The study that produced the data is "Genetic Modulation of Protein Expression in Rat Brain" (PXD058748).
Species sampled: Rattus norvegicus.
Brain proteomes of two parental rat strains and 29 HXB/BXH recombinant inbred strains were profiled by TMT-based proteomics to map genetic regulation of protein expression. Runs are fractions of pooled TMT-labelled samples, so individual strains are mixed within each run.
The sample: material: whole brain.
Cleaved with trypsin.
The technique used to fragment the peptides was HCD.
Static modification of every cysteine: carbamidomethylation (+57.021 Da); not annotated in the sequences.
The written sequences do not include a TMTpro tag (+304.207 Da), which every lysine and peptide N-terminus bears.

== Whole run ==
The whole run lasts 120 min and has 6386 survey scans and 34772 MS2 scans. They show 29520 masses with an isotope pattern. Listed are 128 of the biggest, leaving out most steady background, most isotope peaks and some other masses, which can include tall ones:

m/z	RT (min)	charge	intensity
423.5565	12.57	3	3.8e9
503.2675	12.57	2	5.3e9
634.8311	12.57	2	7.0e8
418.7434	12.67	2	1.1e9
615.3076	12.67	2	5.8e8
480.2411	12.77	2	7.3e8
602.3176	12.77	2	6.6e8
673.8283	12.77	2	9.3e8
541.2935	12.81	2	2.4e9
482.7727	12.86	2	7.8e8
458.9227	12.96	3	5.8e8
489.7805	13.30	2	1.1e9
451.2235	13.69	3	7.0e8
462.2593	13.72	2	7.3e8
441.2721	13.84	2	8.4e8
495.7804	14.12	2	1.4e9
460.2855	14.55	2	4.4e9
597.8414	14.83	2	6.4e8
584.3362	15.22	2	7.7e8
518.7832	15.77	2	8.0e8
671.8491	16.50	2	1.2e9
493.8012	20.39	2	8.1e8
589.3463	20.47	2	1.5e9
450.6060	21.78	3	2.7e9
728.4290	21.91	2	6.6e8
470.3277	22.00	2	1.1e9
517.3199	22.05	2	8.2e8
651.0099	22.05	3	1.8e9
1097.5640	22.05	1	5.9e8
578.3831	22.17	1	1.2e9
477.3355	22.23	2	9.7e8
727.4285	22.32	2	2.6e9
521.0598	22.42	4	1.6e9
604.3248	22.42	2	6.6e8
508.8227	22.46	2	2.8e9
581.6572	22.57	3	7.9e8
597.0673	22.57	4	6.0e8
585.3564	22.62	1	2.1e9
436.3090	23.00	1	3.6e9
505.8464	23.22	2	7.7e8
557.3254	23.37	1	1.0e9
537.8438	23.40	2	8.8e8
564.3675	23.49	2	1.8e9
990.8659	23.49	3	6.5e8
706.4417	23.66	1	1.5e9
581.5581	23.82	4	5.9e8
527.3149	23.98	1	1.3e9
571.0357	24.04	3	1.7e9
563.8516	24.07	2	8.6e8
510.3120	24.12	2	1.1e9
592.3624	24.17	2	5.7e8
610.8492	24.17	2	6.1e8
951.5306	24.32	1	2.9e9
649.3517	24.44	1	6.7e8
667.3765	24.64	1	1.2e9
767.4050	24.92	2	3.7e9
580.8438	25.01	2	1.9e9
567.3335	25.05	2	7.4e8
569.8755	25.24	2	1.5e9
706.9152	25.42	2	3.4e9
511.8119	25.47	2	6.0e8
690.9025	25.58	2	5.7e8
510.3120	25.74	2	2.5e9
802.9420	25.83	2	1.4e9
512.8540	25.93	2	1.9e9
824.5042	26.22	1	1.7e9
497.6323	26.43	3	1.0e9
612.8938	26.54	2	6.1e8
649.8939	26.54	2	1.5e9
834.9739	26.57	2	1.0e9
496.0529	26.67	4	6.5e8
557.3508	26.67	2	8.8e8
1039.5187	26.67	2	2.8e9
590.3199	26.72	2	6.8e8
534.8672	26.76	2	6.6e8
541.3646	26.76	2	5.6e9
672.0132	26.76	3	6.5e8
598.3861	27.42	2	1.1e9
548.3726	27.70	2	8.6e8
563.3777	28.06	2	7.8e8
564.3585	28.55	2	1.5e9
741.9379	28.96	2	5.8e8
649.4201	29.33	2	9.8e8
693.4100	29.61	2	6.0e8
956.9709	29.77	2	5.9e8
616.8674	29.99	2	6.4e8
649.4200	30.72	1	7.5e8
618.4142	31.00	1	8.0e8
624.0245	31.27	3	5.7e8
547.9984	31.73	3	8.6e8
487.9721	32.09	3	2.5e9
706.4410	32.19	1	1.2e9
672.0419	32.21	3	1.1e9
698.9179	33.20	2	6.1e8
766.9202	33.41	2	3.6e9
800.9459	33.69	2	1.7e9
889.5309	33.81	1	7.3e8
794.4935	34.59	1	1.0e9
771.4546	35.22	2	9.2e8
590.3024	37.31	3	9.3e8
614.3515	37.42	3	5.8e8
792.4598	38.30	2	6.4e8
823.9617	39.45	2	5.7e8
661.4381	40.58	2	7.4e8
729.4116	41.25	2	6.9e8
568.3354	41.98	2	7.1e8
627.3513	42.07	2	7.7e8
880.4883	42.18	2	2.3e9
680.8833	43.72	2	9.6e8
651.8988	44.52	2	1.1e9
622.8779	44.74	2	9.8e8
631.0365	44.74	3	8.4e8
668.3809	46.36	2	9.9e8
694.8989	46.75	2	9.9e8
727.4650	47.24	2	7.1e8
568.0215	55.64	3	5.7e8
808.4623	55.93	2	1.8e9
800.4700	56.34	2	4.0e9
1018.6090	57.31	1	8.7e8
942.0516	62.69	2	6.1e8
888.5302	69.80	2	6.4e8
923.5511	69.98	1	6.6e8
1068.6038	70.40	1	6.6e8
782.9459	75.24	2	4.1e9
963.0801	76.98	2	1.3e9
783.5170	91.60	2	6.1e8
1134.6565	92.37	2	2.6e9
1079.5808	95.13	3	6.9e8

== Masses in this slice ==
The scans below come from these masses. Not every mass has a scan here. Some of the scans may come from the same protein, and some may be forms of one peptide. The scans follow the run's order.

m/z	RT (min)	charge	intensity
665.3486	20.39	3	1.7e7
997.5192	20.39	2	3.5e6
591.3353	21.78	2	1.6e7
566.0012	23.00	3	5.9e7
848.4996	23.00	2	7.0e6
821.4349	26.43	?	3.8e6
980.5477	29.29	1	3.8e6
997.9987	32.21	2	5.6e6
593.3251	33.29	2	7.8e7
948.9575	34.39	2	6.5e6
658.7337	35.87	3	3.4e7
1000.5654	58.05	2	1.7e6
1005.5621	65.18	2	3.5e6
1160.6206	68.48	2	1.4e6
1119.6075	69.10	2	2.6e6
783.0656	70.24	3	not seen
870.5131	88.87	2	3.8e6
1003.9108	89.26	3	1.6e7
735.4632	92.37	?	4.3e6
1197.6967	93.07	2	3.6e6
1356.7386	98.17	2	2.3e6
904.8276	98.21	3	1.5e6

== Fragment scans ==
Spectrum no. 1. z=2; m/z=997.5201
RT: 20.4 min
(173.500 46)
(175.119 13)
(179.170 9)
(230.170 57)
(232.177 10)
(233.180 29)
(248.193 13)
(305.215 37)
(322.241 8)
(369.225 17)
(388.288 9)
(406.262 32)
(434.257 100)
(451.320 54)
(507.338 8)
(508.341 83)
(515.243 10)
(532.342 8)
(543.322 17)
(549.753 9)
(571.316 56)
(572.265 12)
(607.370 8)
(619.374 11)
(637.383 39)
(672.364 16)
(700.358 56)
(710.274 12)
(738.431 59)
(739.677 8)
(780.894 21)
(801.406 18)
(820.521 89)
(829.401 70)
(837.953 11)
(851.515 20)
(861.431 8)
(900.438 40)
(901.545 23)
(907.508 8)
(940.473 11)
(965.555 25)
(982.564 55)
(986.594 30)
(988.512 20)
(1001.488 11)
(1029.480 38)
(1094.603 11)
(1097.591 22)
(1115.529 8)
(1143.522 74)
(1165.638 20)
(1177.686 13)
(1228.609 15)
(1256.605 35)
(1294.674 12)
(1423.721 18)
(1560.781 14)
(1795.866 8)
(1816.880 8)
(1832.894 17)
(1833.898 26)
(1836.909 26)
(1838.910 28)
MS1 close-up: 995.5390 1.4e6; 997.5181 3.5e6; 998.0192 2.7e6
Leading candidate: EHEEAENITEGK (prob. 0.99)
What each peak is:
m/z 451.320: y1
m/z 508.341: y2
m/z 637.383: y3
m/z 738.431: y4
m/z 851.515: y5
m/z 965.555: y6
m/z 1094.603: y7
m/z 1165.638: y8
m/z 1294.674: y9
m/z 1423.721: y10
m/z 1560.781: y11
m/z 780.894: y11(2+)
m/z 434.257: b1
m/z 571.316: b2
m/z 700.358: b3
m/z 829.401: b4
m/z 900.438: b5
m/z 1029.480: b6
m/z 515.243: b6(2+)
m/z 1143.522: b7
m/z 572.265: b7(2+)
m/z 1256.605: b8
m/z 619.374: y3-H2O
m/z 406.262: a1
m/z 543.322: a2
m/z 672.364: a3
m/z 801.406: a4
m/z 1001.488: a6
m/z 1115.529: a7
m/z 1228.609: a8
m/z 988.512: prec-H2O(2+)
m/z 305.215: tag ion

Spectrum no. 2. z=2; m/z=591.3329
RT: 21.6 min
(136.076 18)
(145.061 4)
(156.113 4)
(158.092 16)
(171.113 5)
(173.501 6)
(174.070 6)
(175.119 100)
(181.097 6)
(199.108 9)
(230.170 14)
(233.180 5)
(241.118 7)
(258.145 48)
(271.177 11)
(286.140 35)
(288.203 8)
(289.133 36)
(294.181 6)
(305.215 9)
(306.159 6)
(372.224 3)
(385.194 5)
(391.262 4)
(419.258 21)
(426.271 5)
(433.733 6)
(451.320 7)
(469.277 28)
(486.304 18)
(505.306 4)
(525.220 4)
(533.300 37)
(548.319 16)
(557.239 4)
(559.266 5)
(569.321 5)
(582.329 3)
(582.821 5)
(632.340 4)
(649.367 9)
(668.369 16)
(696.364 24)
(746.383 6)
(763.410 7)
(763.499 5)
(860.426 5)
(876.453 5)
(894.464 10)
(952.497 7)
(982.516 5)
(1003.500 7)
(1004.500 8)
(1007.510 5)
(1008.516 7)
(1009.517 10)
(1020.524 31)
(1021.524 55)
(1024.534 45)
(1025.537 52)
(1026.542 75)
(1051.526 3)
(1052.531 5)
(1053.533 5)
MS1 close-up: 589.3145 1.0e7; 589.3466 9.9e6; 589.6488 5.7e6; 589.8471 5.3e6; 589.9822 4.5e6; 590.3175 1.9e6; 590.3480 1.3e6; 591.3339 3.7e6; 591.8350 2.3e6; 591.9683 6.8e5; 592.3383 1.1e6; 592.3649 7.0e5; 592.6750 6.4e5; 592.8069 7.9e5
Leading candidate: NNYPTIR (prob. 0.50); else NNYPTLR (prob. 0.50)
What each peak is (best match):
m/z 175.119: y1
m/z 288.203: y2
m/z 486.304: y4
m/z 649.367: y5
m/z 763.410: y6
m/z 419.258: b1
m/z 533.300: b2
m/z 696.364: b3
m/z 894.464: b5
m/z 158.092: y1-NH3
m/z 271.177: y2-NH3
m/z 372.224: y3-NH3
m/z 469.277: y4-NH3
m/z 632.340: y5-NH3
m/z 746.383: y6-NH3
m/z 876.453: b5-H2O
m/z 391.262: a1
m/z 505.306: a2
m/z 668.369: a3
m/z 582.329: prec-H2O(2+)
m/z 582.821: prec-NH3(2+)
m/z 136.076: Y immonium
m/z 305.215: tag ion

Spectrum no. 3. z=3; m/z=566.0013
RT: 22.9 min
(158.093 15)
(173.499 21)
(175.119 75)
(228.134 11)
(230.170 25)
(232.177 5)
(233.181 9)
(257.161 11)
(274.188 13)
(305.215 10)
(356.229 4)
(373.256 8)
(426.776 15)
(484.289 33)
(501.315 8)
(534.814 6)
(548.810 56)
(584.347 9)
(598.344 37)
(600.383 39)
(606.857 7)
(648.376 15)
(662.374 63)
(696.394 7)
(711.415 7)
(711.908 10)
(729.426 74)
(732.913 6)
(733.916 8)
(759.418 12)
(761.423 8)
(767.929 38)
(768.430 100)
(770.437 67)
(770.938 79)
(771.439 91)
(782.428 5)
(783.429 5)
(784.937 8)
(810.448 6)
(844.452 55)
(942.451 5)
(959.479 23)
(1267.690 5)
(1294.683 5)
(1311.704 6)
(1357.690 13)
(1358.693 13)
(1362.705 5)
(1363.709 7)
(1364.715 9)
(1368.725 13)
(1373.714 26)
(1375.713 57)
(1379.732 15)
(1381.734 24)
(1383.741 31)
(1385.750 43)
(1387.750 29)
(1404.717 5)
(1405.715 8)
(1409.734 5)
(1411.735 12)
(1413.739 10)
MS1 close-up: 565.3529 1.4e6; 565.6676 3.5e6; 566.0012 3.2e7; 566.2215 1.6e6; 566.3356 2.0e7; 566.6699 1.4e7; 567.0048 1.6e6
Leading candidate: KDDEVQVVR (prob. 0.99)
What each peak is:
m/z 175.119: y1
m/z 274.188: y2
m/z 373.256: y3
m/z 501.315: y4
m/z 600.383: y5
m/z 729.426: y6
m/z 844.452: y7
m/z 959.479: y8
m/z 426.776: b2(2+)
m/z 484.289: b3(2+)
m/z 548.810: b4(2+)
m/z 598.344: b5(2+)
m/z 662.374: b6(2+)
m/z 711.908: b7(2+)
m/z 158.093: y1-NH3
m/z 257.161: y2-NH3
m/z 356.229: y3-NH3
m/z 711.415: y6-H2O
m/z 942.451: y8-NH3
m/z 305.215: tag ion

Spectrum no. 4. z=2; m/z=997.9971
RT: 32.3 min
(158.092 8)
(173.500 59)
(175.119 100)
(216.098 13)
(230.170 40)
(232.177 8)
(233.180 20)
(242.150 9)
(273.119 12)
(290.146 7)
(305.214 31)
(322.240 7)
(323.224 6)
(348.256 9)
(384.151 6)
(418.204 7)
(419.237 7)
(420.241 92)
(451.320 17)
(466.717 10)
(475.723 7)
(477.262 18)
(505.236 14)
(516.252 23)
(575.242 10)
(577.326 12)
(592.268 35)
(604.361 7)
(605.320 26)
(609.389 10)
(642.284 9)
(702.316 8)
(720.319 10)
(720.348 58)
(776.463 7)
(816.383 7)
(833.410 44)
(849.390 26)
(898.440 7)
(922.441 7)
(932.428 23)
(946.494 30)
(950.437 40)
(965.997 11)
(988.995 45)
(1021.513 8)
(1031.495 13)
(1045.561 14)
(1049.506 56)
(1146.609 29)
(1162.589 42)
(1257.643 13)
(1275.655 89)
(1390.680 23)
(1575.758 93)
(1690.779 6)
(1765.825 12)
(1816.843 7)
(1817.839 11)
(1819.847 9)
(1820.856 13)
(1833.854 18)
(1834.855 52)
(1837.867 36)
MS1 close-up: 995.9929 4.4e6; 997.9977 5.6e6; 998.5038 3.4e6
Leading candidate: DGQDETVILQSSQDR (prob. 0.99)
What each peak is:
m/z 175.119: y1
m/z 290.146: y2
m/z 418.204: y3
m/z 505.236: y4
m/z 592.268: y5
m/z 720.319: y6
m/z 833.410: y7
m/z 946.494: y8
m/z 1045.561: y9
m/z 1146.609: y10
m/z 1390.680: y12
m/z 1575.758: y14
m/z 420.241: b1
m/z 477.262: b2
m/z 605.320: b3
m/z 720.348: b4
m/z 849.390: b5
m/z 950.437: b6
m/z 1049.506: b7
m/z 1162.589: b8
m/z 158.092: y1-NH3
m/z 273.119: y2-NH3
m/z 575.242: y5-NH3
m/z 702.316: y6-H2O
m/z 816.383: y7-NH3
m/z 932.428: b6-H2O
m/z 1031.495: b7-H2O
m/z 577.326: a3
m/z 922.441: a6
m/z 1021.513: a7
m/z 988.995: prec-H2O(2+)
m/z 216.098: internal-QS
m/z 242.150: internal-LQ
m/z 305.214: tag ion

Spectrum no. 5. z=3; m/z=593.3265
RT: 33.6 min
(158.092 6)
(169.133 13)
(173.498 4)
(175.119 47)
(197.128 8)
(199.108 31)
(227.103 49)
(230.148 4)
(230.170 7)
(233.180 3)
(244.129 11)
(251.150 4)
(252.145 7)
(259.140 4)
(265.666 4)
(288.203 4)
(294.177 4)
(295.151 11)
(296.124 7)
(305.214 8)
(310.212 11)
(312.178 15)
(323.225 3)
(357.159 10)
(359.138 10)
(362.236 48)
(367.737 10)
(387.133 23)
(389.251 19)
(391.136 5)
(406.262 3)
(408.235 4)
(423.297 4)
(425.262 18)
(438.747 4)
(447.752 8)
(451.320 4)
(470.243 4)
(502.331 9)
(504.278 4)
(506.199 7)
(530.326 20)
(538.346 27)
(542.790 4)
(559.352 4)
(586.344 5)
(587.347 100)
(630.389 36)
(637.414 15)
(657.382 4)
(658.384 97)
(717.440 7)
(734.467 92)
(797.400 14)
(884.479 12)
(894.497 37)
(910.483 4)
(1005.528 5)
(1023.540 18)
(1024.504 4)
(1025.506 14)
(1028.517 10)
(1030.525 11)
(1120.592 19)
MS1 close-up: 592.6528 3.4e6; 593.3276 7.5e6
Leading candidate: GPAGAPECPVLIHR (prob. 0.99)
What each peak is:
m/z 175.119: y1
m/z 312.178: y2
m/z 425.262: y3
m/z 538.346: y4
m/z 637.414: y5
m/z 734.467: y6
m/z 367.737: y6(2+)
m/z 894.497: y7
m/z 447.752: y7(2+)
m/z 1023.540: y8
m/z 1120.592: y9
m/z 362.236: b1
m/z 530.326: b3
m/z 587.347: b4
m/z 658.384: b5
m/z 884.479: b7
m/z 158.092: y1-NH3
m/z 295.151: y2-NH3
m/z 408.235: y3-NH3
m/z 717.440: y6-NH3
m/z 1005.528: y8-H2O
m/z 502.331: a3
m/z 559.352: a4
m/z 630.389: a5
m/z 169.133: internal-PV-CO
m/z 197.128: internal-PV
m/z 199.108: internal-PE-CO
m/z 227.103: internal-PE
m/z 251.150: internal-IH
m/z 310.212: internal-PVL
m/z 357.159: internal-CPV
m/z 387.133: internal-PEC
m/z 423.297: internal-PVLI
m/z 470.243: internal-CPVL
m/z 305.214: tag ion
Probably co-isolated: TFEDITR [z=2] - y3 389.251, y4 504.278, b4 797.400, b5 910.483

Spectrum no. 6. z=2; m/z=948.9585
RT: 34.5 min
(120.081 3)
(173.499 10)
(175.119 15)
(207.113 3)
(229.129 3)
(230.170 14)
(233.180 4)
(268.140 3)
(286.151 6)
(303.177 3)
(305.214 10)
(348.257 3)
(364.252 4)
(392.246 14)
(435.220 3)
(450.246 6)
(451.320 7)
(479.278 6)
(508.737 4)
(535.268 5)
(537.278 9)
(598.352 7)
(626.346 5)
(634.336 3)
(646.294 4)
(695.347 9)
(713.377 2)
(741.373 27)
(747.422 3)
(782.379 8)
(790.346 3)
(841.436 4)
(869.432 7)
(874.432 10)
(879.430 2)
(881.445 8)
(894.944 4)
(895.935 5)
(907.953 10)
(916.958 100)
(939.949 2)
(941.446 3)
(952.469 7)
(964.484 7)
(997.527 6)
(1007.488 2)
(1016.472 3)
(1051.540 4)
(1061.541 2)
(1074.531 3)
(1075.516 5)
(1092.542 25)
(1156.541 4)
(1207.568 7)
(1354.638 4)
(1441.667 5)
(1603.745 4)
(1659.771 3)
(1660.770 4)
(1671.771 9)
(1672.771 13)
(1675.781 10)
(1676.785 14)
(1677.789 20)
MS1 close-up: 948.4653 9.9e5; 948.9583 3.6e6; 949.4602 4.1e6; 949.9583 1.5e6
Leading candidate: SSFDQM[+15.9949]VSGTSFQR (prob. 0.99)
What each peak is:
m/z 175.119: y1
m/z 303.177: y2
m/z 450.246: y3
m/z 537.278: y4
m/z 695.347: y6
m/z 782.379: y7
m/z 881.445: y8
m/z 1156.541: y10
m/z 392.246: b1
m/z 479.278: b2
m/z 626.346: b3
m/z 741.373: b4
m/z 869.432: b5
m/z 1016.472: b6
m/z 286.151: y2-NH3
m/z 964.484: y9-CH4SO
m/z 1092.542: y10-CH4SO
m/z 1207.568: y11-CH4SO
m/z 1354.638: y12-CH4SO
m/z 1441.667: y13-CH4SO
m/z 952.469: b6-CH4SO
m/z 1051.540: b7-CH4SO
m/z 364.252: a1
m/z 598.352: a3
m/z 713.377: a4
m/z 841.436: a5
m/z 916.958: prec-CH4SO(2+)
m/z 939.949: prec-H2O(2+)
m/z 120.081: F immonium
m/z 305.214: tag ion

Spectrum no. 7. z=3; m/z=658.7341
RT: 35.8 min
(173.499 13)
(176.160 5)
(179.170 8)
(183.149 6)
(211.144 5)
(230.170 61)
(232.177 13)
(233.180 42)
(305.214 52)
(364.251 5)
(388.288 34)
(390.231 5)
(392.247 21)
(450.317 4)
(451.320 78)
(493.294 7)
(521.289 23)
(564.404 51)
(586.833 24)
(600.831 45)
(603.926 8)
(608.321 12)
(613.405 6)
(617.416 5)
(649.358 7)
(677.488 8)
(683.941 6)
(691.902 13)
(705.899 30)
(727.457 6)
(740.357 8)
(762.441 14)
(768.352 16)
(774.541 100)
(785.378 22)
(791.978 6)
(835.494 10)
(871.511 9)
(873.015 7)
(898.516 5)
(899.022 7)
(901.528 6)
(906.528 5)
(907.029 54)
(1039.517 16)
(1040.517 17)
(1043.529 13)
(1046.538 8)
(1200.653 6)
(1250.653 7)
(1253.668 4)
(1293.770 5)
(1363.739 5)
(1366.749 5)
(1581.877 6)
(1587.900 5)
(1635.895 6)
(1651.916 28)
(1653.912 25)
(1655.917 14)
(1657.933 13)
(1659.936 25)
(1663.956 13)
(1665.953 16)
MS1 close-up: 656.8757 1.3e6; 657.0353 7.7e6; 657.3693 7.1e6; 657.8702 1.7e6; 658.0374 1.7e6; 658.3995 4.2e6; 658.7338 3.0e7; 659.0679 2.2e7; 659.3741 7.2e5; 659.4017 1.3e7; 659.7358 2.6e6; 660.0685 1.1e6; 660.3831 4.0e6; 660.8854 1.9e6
Leading candidate: SESCKPILK (prob. 0.99)
What each peak is:
m/z 451.320: y1
m/z 564.404: y2
m/z 677.488: y3
m/z 774.541: y4
m/z 603.926: y5(2+)
m/z 683.941: y6(2+)
m/z 727.457: y7(2+)
m/z 791.978: y8(2+)
m/z 392.247: b1
m/z 521.289: b2
m/z 608.321: b3
m/z 768.352: b4
m/z 1200.653: b5
m/z 600.831: b5(2+)
m/z 649.358: b6(2+)
m/z 705.899: b7(2+)
m/z 762.441: b8(2+)
m/z 364.251: a1
m/z 493.294: a2
m/z 740.357: a4
m/z 183.149: internal-PI-CO
m/z 211.144: internal-PI
m/z 305.214: tag ion

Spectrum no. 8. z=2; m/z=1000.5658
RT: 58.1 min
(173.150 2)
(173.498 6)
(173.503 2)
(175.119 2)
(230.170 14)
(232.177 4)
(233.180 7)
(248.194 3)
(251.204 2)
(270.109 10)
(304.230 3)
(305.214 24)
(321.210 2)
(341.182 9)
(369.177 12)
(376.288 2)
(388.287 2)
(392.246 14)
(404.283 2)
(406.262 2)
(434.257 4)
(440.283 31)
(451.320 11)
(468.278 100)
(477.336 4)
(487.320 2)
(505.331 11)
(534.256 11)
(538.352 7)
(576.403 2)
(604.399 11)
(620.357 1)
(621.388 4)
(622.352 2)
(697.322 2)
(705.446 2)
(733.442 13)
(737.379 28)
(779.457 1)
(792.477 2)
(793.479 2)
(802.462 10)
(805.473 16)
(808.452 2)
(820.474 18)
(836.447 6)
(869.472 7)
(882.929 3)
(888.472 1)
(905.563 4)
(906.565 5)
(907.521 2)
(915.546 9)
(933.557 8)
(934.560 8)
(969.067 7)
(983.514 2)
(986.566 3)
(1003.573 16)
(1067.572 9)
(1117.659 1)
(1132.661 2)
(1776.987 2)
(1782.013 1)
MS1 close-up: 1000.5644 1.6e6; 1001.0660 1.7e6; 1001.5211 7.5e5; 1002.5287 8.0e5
Leading candidate: SLVESIPTPSM[+15.9949]SK (prob. 0.99)
What each peak is:
m/z 451.320: y1
m/z 538.352: y2
m/z 869.472: y5
m/z 1067.572: y7
m/z 392.246: b1
m/z 505.331: b2
m/z 604.399: b3
m/z 733.442: b4
m/z 820.474: b5
m/z 933.557: b6
m/z 621.388: y3-CH4SO
m/z 805.473: y5-CH4SO
m/z 1003.573: y7-CH4SO
m/z 487.320: b2-H2O
m/z 802.462: b5-H2O
m/z 915.546: b6-H2O
m/z 477.336: a2
m/z 576.403: a3
m/z 705.446: a4
m/z 792.477: a5
m/z 905.563: a6
m/z 305.214: tag ion
m/z 793.479: a5 M+1
m/z 934.560: b6 M+1

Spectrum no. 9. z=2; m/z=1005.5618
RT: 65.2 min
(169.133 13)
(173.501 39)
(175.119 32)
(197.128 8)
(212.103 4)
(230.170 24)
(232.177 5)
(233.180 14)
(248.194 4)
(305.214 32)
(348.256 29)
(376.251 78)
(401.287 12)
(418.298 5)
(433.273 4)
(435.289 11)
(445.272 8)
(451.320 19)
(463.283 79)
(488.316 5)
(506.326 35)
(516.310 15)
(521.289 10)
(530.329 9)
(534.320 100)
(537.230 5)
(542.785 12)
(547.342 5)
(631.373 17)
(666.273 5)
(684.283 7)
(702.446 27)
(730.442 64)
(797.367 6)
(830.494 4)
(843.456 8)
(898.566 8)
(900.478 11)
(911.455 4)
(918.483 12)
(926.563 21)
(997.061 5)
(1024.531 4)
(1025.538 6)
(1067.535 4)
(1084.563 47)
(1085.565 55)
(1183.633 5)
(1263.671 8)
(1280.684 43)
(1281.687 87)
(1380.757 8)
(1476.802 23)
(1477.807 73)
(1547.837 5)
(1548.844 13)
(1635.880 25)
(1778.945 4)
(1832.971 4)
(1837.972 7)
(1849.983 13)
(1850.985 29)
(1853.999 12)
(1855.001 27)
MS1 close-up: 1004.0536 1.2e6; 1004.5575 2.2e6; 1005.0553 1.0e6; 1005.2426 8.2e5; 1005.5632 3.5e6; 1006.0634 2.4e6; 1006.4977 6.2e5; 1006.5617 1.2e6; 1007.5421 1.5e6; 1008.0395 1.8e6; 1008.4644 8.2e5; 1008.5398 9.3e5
Leading candidate: ASAPVPVPSGPSEELLR (prob. 0.99)
What each peak is:
m/z 175.119: y1
m/z 401.287: y3
m/z 530.329: y4
m/z 843.456: y7
m/z 900.478: y8
m/z 1084.563: y10
m/z 542.785: y10(2+)
m/z 1183.633: y11
m/z 1280.684: y12
m/z 1476.802: y14
m/z 1547.837: y15
m/z 376.251: b1
m/z 463.283: b2
m/z 534.320: b3
m/z 631.373: b4
m/z 730.442: b5
m/z 926.563: b7
m/z 1067.535: y10-NH3
m/z 445.272: b2-H2O
m/z 516.310: b3-H2O
m/z 348.256: a1
m/z 435.289: a2
m/z 506.326: a3
m/z 702.446: a5
m/z 898.566: a7
m/z 169.133: internal-PV-CO
m/z 197.128: internal-PV
m/z 305.214: tag ion
m/z 1085.565: y10 M+1

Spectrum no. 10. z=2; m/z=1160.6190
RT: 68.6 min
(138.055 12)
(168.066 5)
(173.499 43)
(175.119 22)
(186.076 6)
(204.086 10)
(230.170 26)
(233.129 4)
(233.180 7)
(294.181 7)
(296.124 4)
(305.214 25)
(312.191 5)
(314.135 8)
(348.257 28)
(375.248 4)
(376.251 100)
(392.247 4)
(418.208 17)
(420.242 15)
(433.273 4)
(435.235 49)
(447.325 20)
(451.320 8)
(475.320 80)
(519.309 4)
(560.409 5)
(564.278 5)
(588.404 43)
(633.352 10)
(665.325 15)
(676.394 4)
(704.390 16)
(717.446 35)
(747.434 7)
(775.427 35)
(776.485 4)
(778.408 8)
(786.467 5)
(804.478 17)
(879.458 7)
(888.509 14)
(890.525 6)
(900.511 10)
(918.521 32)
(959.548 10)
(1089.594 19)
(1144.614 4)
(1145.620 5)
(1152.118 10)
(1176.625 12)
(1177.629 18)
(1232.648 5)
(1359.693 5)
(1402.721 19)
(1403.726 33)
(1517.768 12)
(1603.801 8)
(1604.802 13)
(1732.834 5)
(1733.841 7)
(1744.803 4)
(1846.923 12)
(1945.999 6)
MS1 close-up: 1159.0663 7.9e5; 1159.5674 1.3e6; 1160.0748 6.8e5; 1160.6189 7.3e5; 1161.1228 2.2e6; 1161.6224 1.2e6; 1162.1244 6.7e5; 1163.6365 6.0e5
Leading candidate: AVLESNPESPITITEPYR (prob. 0.99)
What each peak is:
m/z 175.119: y1
m/z 435.235: y3
m/z 564.278: y4
m/z 665.325: y5
m/z 778.408: y6
m/z 879.458: y7
m/z 1089.594: y9
m/z 1176.625: y10
m/z 1402.721: y12
m/z 1603.801: y14
m/z 1732.834: y15
m/z 376.251: b1
m/z 475.320: b2
m/z 588.404: b3
m/z 717.446: b4
m/z 804.478: b5
m/z 918.521: b6
m/z 1144.614: b8
m/z 418.208: y3-NH3
m/z 786.467: b5-H2O
m/z 900.511: b6-H2O
m/z 348.257: a1
m/z 447.325: a2
m/z 560.409: a3
m/z 776.485: a5
m/z 890.525: a6
m/z 1152.118: prec-NH3(2+)
m/z 294.181: internal-PIT-H2O
m/z 296.124: internal-PES-H2O
m/z 312.191: internal-PIT
m/z 314.135: internal-PES
m/z 305.214: tag ion
m/z 1145.620: b8 M+1
m/z 1403.726: y12 M+1
m/z 1604.802: y14 M+1
m/z 1733.841: y15 M+1

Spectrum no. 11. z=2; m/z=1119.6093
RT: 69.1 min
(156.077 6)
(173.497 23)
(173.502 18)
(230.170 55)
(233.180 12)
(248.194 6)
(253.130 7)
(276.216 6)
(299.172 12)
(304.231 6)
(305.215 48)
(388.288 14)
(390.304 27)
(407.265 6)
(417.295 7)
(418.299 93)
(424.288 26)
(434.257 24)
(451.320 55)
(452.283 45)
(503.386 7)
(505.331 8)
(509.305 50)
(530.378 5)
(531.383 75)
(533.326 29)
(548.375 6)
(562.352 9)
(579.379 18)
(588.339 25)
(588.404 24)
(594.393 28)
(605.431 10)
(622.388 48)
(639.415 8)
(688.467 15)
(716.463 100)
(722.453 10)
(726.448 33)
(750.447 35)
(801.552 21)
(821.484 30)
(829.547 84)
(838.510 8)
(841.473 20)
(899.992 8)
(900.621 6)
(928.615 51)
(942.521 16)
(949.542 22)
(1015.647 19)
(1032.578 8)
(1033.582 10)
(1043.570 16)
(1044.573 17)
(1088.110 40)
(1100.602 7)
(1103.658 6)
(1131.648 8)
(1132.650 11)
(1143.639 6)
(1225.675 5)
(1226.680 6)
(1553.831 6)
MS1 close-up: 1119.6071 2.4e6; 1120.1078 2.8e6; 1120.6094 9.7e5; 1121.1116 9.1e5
Leading candidate: FGIQAQM[+15.9949]VTTDFQK (prob. 0.99)
What each peak is:
m/z 451.320: y1
m/z 579.379: y2
m/z 726.448: y3
m/z 841.473: y4
m/z 942.521: y5
m/z 1043.570: y6
m/z 452.283: b1
m/z 509.305: b2
m/z 622.388: b3
m/z 750.447: b4
m/z 821.484: b5
m/z 949.542: b6
m/z 562.352: y2-NH3
m/z 1225.675: y8-CH4SO
m/z 1032.578: b7-CH4SO
m/z 1131.648: b8-CH4SO
m/z 424.288: a1
m/z 594.393: a3
m/z 722.453: a4
m/z 299.172: internal-GIQ
m/z 305.215: tag ion
m/z 1033.582: b7-CH4SO M+1
m/z 1044.573: y6 M+1
m/z 1132.650: b8-CH4SO M+1
m/z 1226.680: y8-CH4SO M+1

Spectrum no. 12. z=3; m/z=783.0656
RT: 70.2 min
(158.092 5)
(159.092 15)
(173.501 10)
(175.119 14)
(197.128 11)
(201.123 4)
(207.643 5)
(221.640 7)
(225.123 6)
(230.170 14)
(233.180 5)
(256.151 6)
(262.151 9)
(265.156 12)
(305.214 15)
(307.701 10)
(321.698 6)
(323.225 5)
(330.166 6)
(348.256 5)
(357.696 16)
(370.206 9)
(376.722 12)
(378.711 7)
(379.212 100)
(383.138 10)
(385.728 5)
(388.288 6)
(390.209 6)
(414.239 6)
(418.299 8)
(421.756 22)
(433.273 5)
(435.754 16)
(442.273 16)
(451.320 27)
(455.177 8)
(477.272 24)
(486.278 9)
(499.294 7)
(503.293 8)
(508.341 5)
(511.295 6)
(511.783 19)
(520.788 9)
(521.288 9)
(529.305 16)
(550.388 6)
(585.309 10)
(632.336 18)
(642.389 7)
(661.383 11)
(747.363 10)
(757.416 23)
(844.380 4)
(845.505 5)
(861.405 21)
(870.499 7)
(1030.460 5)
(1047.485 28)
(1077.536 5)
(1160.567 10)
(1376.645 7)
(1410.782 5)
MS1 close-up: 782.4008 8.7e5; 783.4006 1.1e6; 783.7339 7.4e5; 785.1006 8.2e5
Leading candidate: HSIDITSELWNDELQSR (prob. 0.99)
What each peak is:
m/z 175.119: y1
m/z 262.151: y2
m/z 390.209: y3
m/z 503.293: y4
m/z 632.336: y5
m/z 747.363: y6
m/z 861.405: y7
m/z 1047.485: y8
m/z 1160.567: y9
m/z 1376.645: y11
m/z 442.273: b1
m/z 221.640: b1(2+)
m/z 529.305: b2
m/z 265.156: b2(2+)
m/z 642.389: b3
m/z 321.698: b3(2+)
m/z 757.416: b4
m/z 379.212: b4(2+)
m/z 870.499: b5
m/z 435.754: b5(2+)
m/z 486.278: b6(2+)
m/z 158.092: y1-NH3
m/z 844.380: y7-NH3
m/z 1030.460: y8-NH3
m/z 511.295: b2-H2O
m/z 256.151: b2-H2O(2+)
m/z 370.206: b4-H2O(2+)
m/z 477.272: b6-H2O(2+)
m/z 520.788: b7-H2O(2+)
m/z 585.309: b8-H2O(2+)
m/z 201.123: internal-SI
m/z 330.166: internal-DIT
m/z 159.092: W immonium
m/z 305.214: tag ion
m/z 521.288: b7-H2O(2+) M+1

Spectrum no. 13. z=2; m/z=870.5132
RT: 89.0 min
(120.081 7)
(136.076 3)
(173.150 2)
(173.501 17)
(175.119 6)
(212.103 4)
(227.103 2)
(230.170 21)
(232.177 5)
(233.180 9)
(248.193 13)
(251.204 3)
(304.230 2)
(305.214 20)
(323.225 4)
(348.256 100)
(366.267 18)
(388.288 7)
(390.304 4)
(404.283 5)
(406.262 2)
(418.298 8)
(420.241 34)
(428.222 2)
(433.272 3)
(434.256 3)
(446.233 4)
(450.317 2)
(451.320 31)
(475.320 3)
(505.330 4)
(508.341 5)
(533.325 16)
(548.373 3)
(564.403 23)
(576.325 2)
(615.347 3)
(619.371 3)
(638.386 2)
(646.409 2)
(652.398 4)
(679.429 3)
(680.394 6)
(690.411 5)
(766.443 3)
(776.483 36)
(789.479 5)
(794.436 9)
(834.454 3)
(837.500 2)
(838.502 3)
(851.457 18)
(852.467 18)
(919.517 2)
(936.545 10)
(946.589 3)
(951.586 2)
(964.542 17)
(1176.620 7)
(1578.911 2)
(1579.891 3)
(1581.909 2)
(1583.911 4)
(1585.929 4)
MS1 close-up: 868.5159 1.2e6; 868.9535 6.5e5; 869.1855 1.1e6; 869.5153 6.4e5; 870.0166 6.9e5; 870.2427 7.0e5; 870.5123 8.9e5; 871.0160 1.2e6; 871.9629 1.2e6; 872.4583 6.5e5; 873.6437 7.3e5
Leading candidate: DIFNGLPDLK (prob. 0.99)
What each peak is:
m/z 451.320: y1
m/z 564.403: y2
m/z 679.429: y3
m/z 776.483: y4
m/z 946.589: y6
m/z 420.241: b1
m/z 533.325: b2
m/z 680.394: b3
m/z 794.436: b4
m/z 851.457: b5
m/z 964.542: b6
m/z 1176.620: b8
m/z 505.330: a2
m/z 652.398: a3
m/z 766.443: a4
m/z 936.545: a6
m/z 120.081: F immonium
m/z 305.214: tag ion
m/z 852.467: b5 M+1

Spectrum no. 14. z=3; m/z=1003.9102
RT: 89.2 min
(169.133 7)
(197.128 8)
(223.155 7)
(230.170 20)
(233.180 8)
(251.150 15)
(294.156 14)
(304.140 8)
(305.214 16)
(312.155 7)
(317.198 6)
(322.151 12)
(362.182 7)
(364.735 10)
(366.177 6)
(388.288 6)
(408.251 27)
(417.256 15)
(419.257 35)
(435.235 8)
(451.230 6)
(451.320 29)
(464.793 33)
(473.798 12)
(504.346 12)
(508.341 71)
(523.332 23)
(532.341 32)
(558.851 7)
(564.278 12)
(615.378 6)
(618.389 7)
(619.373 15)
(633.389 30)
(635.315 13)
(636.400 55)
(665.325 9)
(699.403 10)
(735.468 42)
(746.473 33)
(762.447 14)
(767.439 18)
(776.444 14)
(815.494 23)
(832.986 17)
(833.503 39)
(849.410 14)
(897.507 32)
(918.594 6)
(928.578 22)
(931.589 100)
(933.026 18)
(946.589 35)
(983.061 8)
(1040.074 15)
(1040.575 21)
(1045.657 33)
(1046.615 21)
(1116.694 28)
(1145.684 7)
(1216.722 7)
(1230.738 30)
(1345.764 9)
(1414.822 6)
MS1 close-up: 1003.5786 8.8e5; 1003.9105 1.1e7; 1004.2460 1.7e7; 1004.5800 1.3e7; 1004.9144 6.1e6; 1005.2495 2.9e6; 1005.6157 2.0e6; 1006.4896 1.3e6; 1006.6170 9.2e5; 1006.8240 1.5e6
Leading candidate: NITLSLVANPSHLEAVDPVVQGK (prob. 0.99)
What each peak is:
m/z 451.320: y1
m/z 508.341: y2
m/z 636.400: y3
m/z 735.468: y4
m/z 931.589: y6
m/z 1046.615: y7
m/z 1145.684: y8
m/z 1216.722: y9
m/z 1345.764: y10
m/z 419.257: b1
m/z 532.341: b2
m/z 633.389: b3
m/z 746.473: b4
m/z 833.503: b5
m/z 946.589: b6
m/z 1045.657: b7
m/z 1116.694: b8
m/z 1230.738: b9
m/z 1414.822: b11
m/z 776.444: b12(2+)
m/z 832.986: b13(2+)
m/z 897.507: b14(2+)
m/z 933.026: b15(2+)
m/z 1040.074: b17(2+)
m/z 618.389: y3-H2O
m/z 619.373: y3-NH3
m/z 615.378: b3-H2O
m/z 815.494: b5-H2O
m/z 928.578: b6-H2O
m/z 767.439: b12-H2O(2+)
m/z 504.346: a2
m/z 918.594: a6
m/z 169.133: internal-PV-CO
m/z 197.128: internal-PV
m/z 223.155: internal-HL-CO
m/z 251.150: internal-HL
m/z 304.140: internal-PSH-H2O
m/z 312.155: internal-VDP
m/z 322.151: internal-PSH
m/z 435.235: internal-PSHL
m/z 451.230: internal-HLEA
m/z 564.278: internal-PSHLE
m/z 635.315: internal-PSHLEA
m/z 305.214: tag ion
m/z 1040.575: b17(2+) M+1

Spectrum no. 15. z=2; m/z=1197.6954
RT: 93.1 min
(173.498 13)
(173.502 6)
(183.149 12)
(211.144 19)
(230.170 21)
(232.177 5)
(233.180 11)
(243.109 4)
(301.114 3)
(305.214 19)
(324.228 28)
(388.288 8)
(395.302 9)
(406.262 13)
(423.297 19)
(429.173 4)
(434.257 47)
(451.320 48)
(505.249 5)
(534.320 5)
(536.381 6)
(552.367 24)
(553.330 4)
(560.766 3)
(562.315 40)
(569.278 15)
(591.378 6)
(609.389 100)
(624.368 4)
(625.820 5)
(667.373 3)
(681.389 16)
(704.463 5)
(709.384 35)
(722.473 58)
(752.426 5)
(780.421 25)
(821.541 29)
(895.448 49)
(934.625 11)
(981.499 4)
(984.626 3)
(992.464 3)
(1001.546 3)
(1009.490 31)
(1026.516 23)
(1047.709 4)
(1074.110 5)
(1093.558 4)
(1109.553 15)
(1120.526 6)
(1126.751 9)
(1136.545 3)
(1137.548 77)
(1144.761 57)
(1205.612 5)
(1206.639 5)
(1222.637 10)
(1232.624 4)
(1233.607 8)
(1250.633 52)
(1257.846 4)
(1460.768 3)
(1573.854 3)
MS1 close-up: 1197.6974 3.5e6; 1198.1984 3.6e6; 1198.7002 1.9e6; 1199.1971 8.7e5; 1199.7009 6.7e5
Leading candidate: EQFADNQIPLLVIGTK (prob. 0.99)
What each peak is:
m/z 451.320: y1
m/z 552.367: y2
m/z 609.389: y3
m/z 722.473: y4
m/z 821.541: y5
m/z 934.625: y6
m/z 1047.709: y7
m/z 1144.761: y8
m/z 1257.846: y9
m/z 434.257: b1
m/z 562.315: b2
m/z 709.384: b3
m/z 780.421: b4
m/z 895.448: b5
m/z 1009.490: b6
m/z 1137.548: b7
m/z 1250.633: b8
m/z 1460.768: b10
m/z 1573.854: b11
m/z 591.378: y3-H2O
m/z 704.463: y4-H2O
m/z 1126.751: y8-H2O
m/z 992.464: b6-NH3
m/z 1120.526: b7-NH3
m/z 1232.624: b8-H2O
m/z 1233.607: b8-NH3
m/z 406.262: a1
m/z 534.320: a2
m/z 681.389: a3
m/z 752.426: a4
m/z 981.499: a6
m/z 1109.553: a7
m/z 1222.637: a8
m/z 183.149: internal-IP-CO
m/z 211.144: internal-IP
m/z 243.109: internal-NQ
m/z 301.114: internal-ADN
m/z 324.228: internal-IPL
m/z 423.297: internal-PLLV
m/z 429.173: internal-ADNQ
m/z 536.381: internal-PLLVI
m/z 305.214: tag ion

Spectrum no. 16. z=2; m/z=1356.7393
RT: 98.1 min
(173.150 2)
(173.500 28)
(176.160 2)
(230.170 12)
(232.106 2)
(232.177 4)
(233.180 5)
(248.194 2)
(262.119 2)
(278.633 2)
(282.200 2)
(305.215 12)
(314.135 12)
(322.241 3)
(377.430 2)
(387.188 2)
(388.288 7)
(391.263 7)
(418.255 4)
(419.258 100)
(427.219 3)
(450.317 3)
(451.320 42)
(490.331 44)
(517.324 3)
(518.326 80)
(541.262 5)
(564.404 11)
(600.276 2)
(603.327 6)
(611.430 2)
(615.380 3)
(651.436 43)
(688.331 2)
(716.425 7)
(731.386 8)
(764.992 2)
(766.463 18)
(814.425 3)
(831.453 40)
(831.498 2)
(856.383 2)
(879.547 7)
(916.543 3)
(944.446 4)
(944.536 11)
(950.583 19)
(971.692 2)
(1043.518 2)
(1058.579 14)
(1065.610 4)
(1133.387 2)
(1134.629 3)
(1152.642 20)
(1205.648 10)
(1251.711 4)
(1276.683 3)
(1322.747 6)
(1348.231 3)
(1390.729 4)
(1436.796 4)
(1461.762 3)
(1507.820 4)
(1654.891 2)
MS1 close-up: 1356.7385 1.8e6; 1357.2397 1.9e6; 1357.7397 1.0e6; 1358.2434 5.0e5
Leading candidate: NVPTDINFANAVSDALDSLK (prob. 0.99)
What each peak is:
m/z 451.320: y1
m/z 564.404: y2
m/z 651.436: y3
m/z 766.463: y4
m/z 879.547: y5
m/z 950.583: y6
m/z 1065.610: y7
m/z 1152.642: y8
m/z 1251.711: y9
m/z 1322.747: y10
m/z 1436.796: y11
m/z 1507.820: y12
m/z 1654.891: y13
m/z 419.258: b1
m/z 518.326: b2
m/z 615.380: b3
m/z 716.425: b4
m/z 831.453: b5
m/z 944.536: b6
m/z 1058.579: b7
m/z 1205.648: b8
m/z 1276.683: b9
m/z 1390.729: b10
m/z 1461.762: b11
m/z 1134.629: y8-H2O
m/z 814.425: b5-NH3
m/z 391.263: a1
m/z 490.331: a2
m/z 916.543: a6
m/z 1348.231: prec-NH3(2+)
m/z 262.119: internal-NF
m/z 314.135: internal-PTD
m/z 387.188: internal-SDAL
m/z 427.219: internal-PTDI
m/z 541.262: internal-PTDIN
m/z 688.331: internal-PTDINF
m/z 305.215: tag ion

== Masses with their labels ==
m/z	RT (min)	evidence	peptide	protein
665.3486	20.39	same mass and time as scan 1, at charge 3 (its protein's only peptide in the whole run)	EHEEAENITEGK	Slc12a6 (rests on one peptide)
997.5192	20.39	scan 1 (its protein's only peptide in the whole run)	EHEEAENITEGK	Slc12a6 (rests on one peptide)
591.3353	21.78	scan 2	NNYPTIR (I or L uncertain)	Vps33a
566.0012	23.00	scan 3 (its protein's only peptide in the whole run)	KDDEVQVVR	Rpl26 (rests on one peptide)
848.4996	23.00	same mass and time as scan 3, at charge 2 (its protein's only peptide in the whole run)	KDDEVQVVR	Rpl26 (rests on one peptide)
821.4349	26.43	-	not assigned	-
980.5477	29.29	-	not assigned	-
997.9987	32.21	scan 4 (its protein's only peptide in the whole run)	DGQDETVILQSSQDR	Safb2 (rests on one peptide)
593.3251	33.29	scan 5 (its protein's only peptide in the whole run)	GPAGAPECPVLIHR	Tars2 (rests on one peptide)
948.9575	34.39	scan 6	SSFDQM[+15.9949]VSGTSFQR	Ogdhl
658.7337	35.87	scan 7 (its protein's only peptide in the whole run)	SESCKPILK	Stxbp5l (rests on one peptide)
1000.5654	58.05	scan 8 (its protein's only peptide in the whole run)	SLVESIPTPSM[+15.9949]SK	Pyrophosphatase (Inorganic) 2 (Predicted), isoform CRA_b (A6HVU9) (rests on one peptide)
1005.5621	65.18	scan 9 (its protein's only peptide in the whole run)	ASAPVPVPSGPSEELLR	Emilin1 (rests on one peptide)
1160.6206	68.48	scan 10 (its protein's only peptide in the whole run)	AVLESNPESPITITEPYR	Gemin5 (rests on one peptide)
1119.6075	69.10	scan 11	FGIQAQM[+15.9949]VTTDFQK	Psmb3
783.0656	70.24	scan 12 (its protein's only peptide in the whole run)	HSIDITSELWNDELQSR	Brms1l (rests on one peptide)
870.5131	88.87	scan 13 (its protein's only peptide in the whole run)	DIFNGLPDLK	Nsun6 (rests on one peptide)
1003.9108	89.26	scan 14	NITLSLVANPSHLEAVDPVVQGK	Ogdhl
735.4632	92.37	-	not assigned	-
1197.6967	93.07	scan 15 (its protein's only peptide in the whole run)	EQFADNQIPLLVIGTK	Rabl3 (rests on one peptide)
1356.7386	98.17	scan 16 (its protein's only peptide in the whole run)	NVPTDINFANAVSDALDSLK	Enpp6 (rests on one peptide)
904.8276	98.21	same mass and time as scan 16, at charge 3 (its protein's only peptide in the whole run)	NVPTDINFANAVSDALDSLK	Enpp6 (rests on one peptide)

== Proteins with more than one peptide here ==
- Scans 6 and 14: 2 peptides of 2-oxoglutarate dehydrogenase-like, mitochondrial (Ogdhl, D3ZQD3). These scans cover residues 352-374 and 856-869 of its 1010 residues.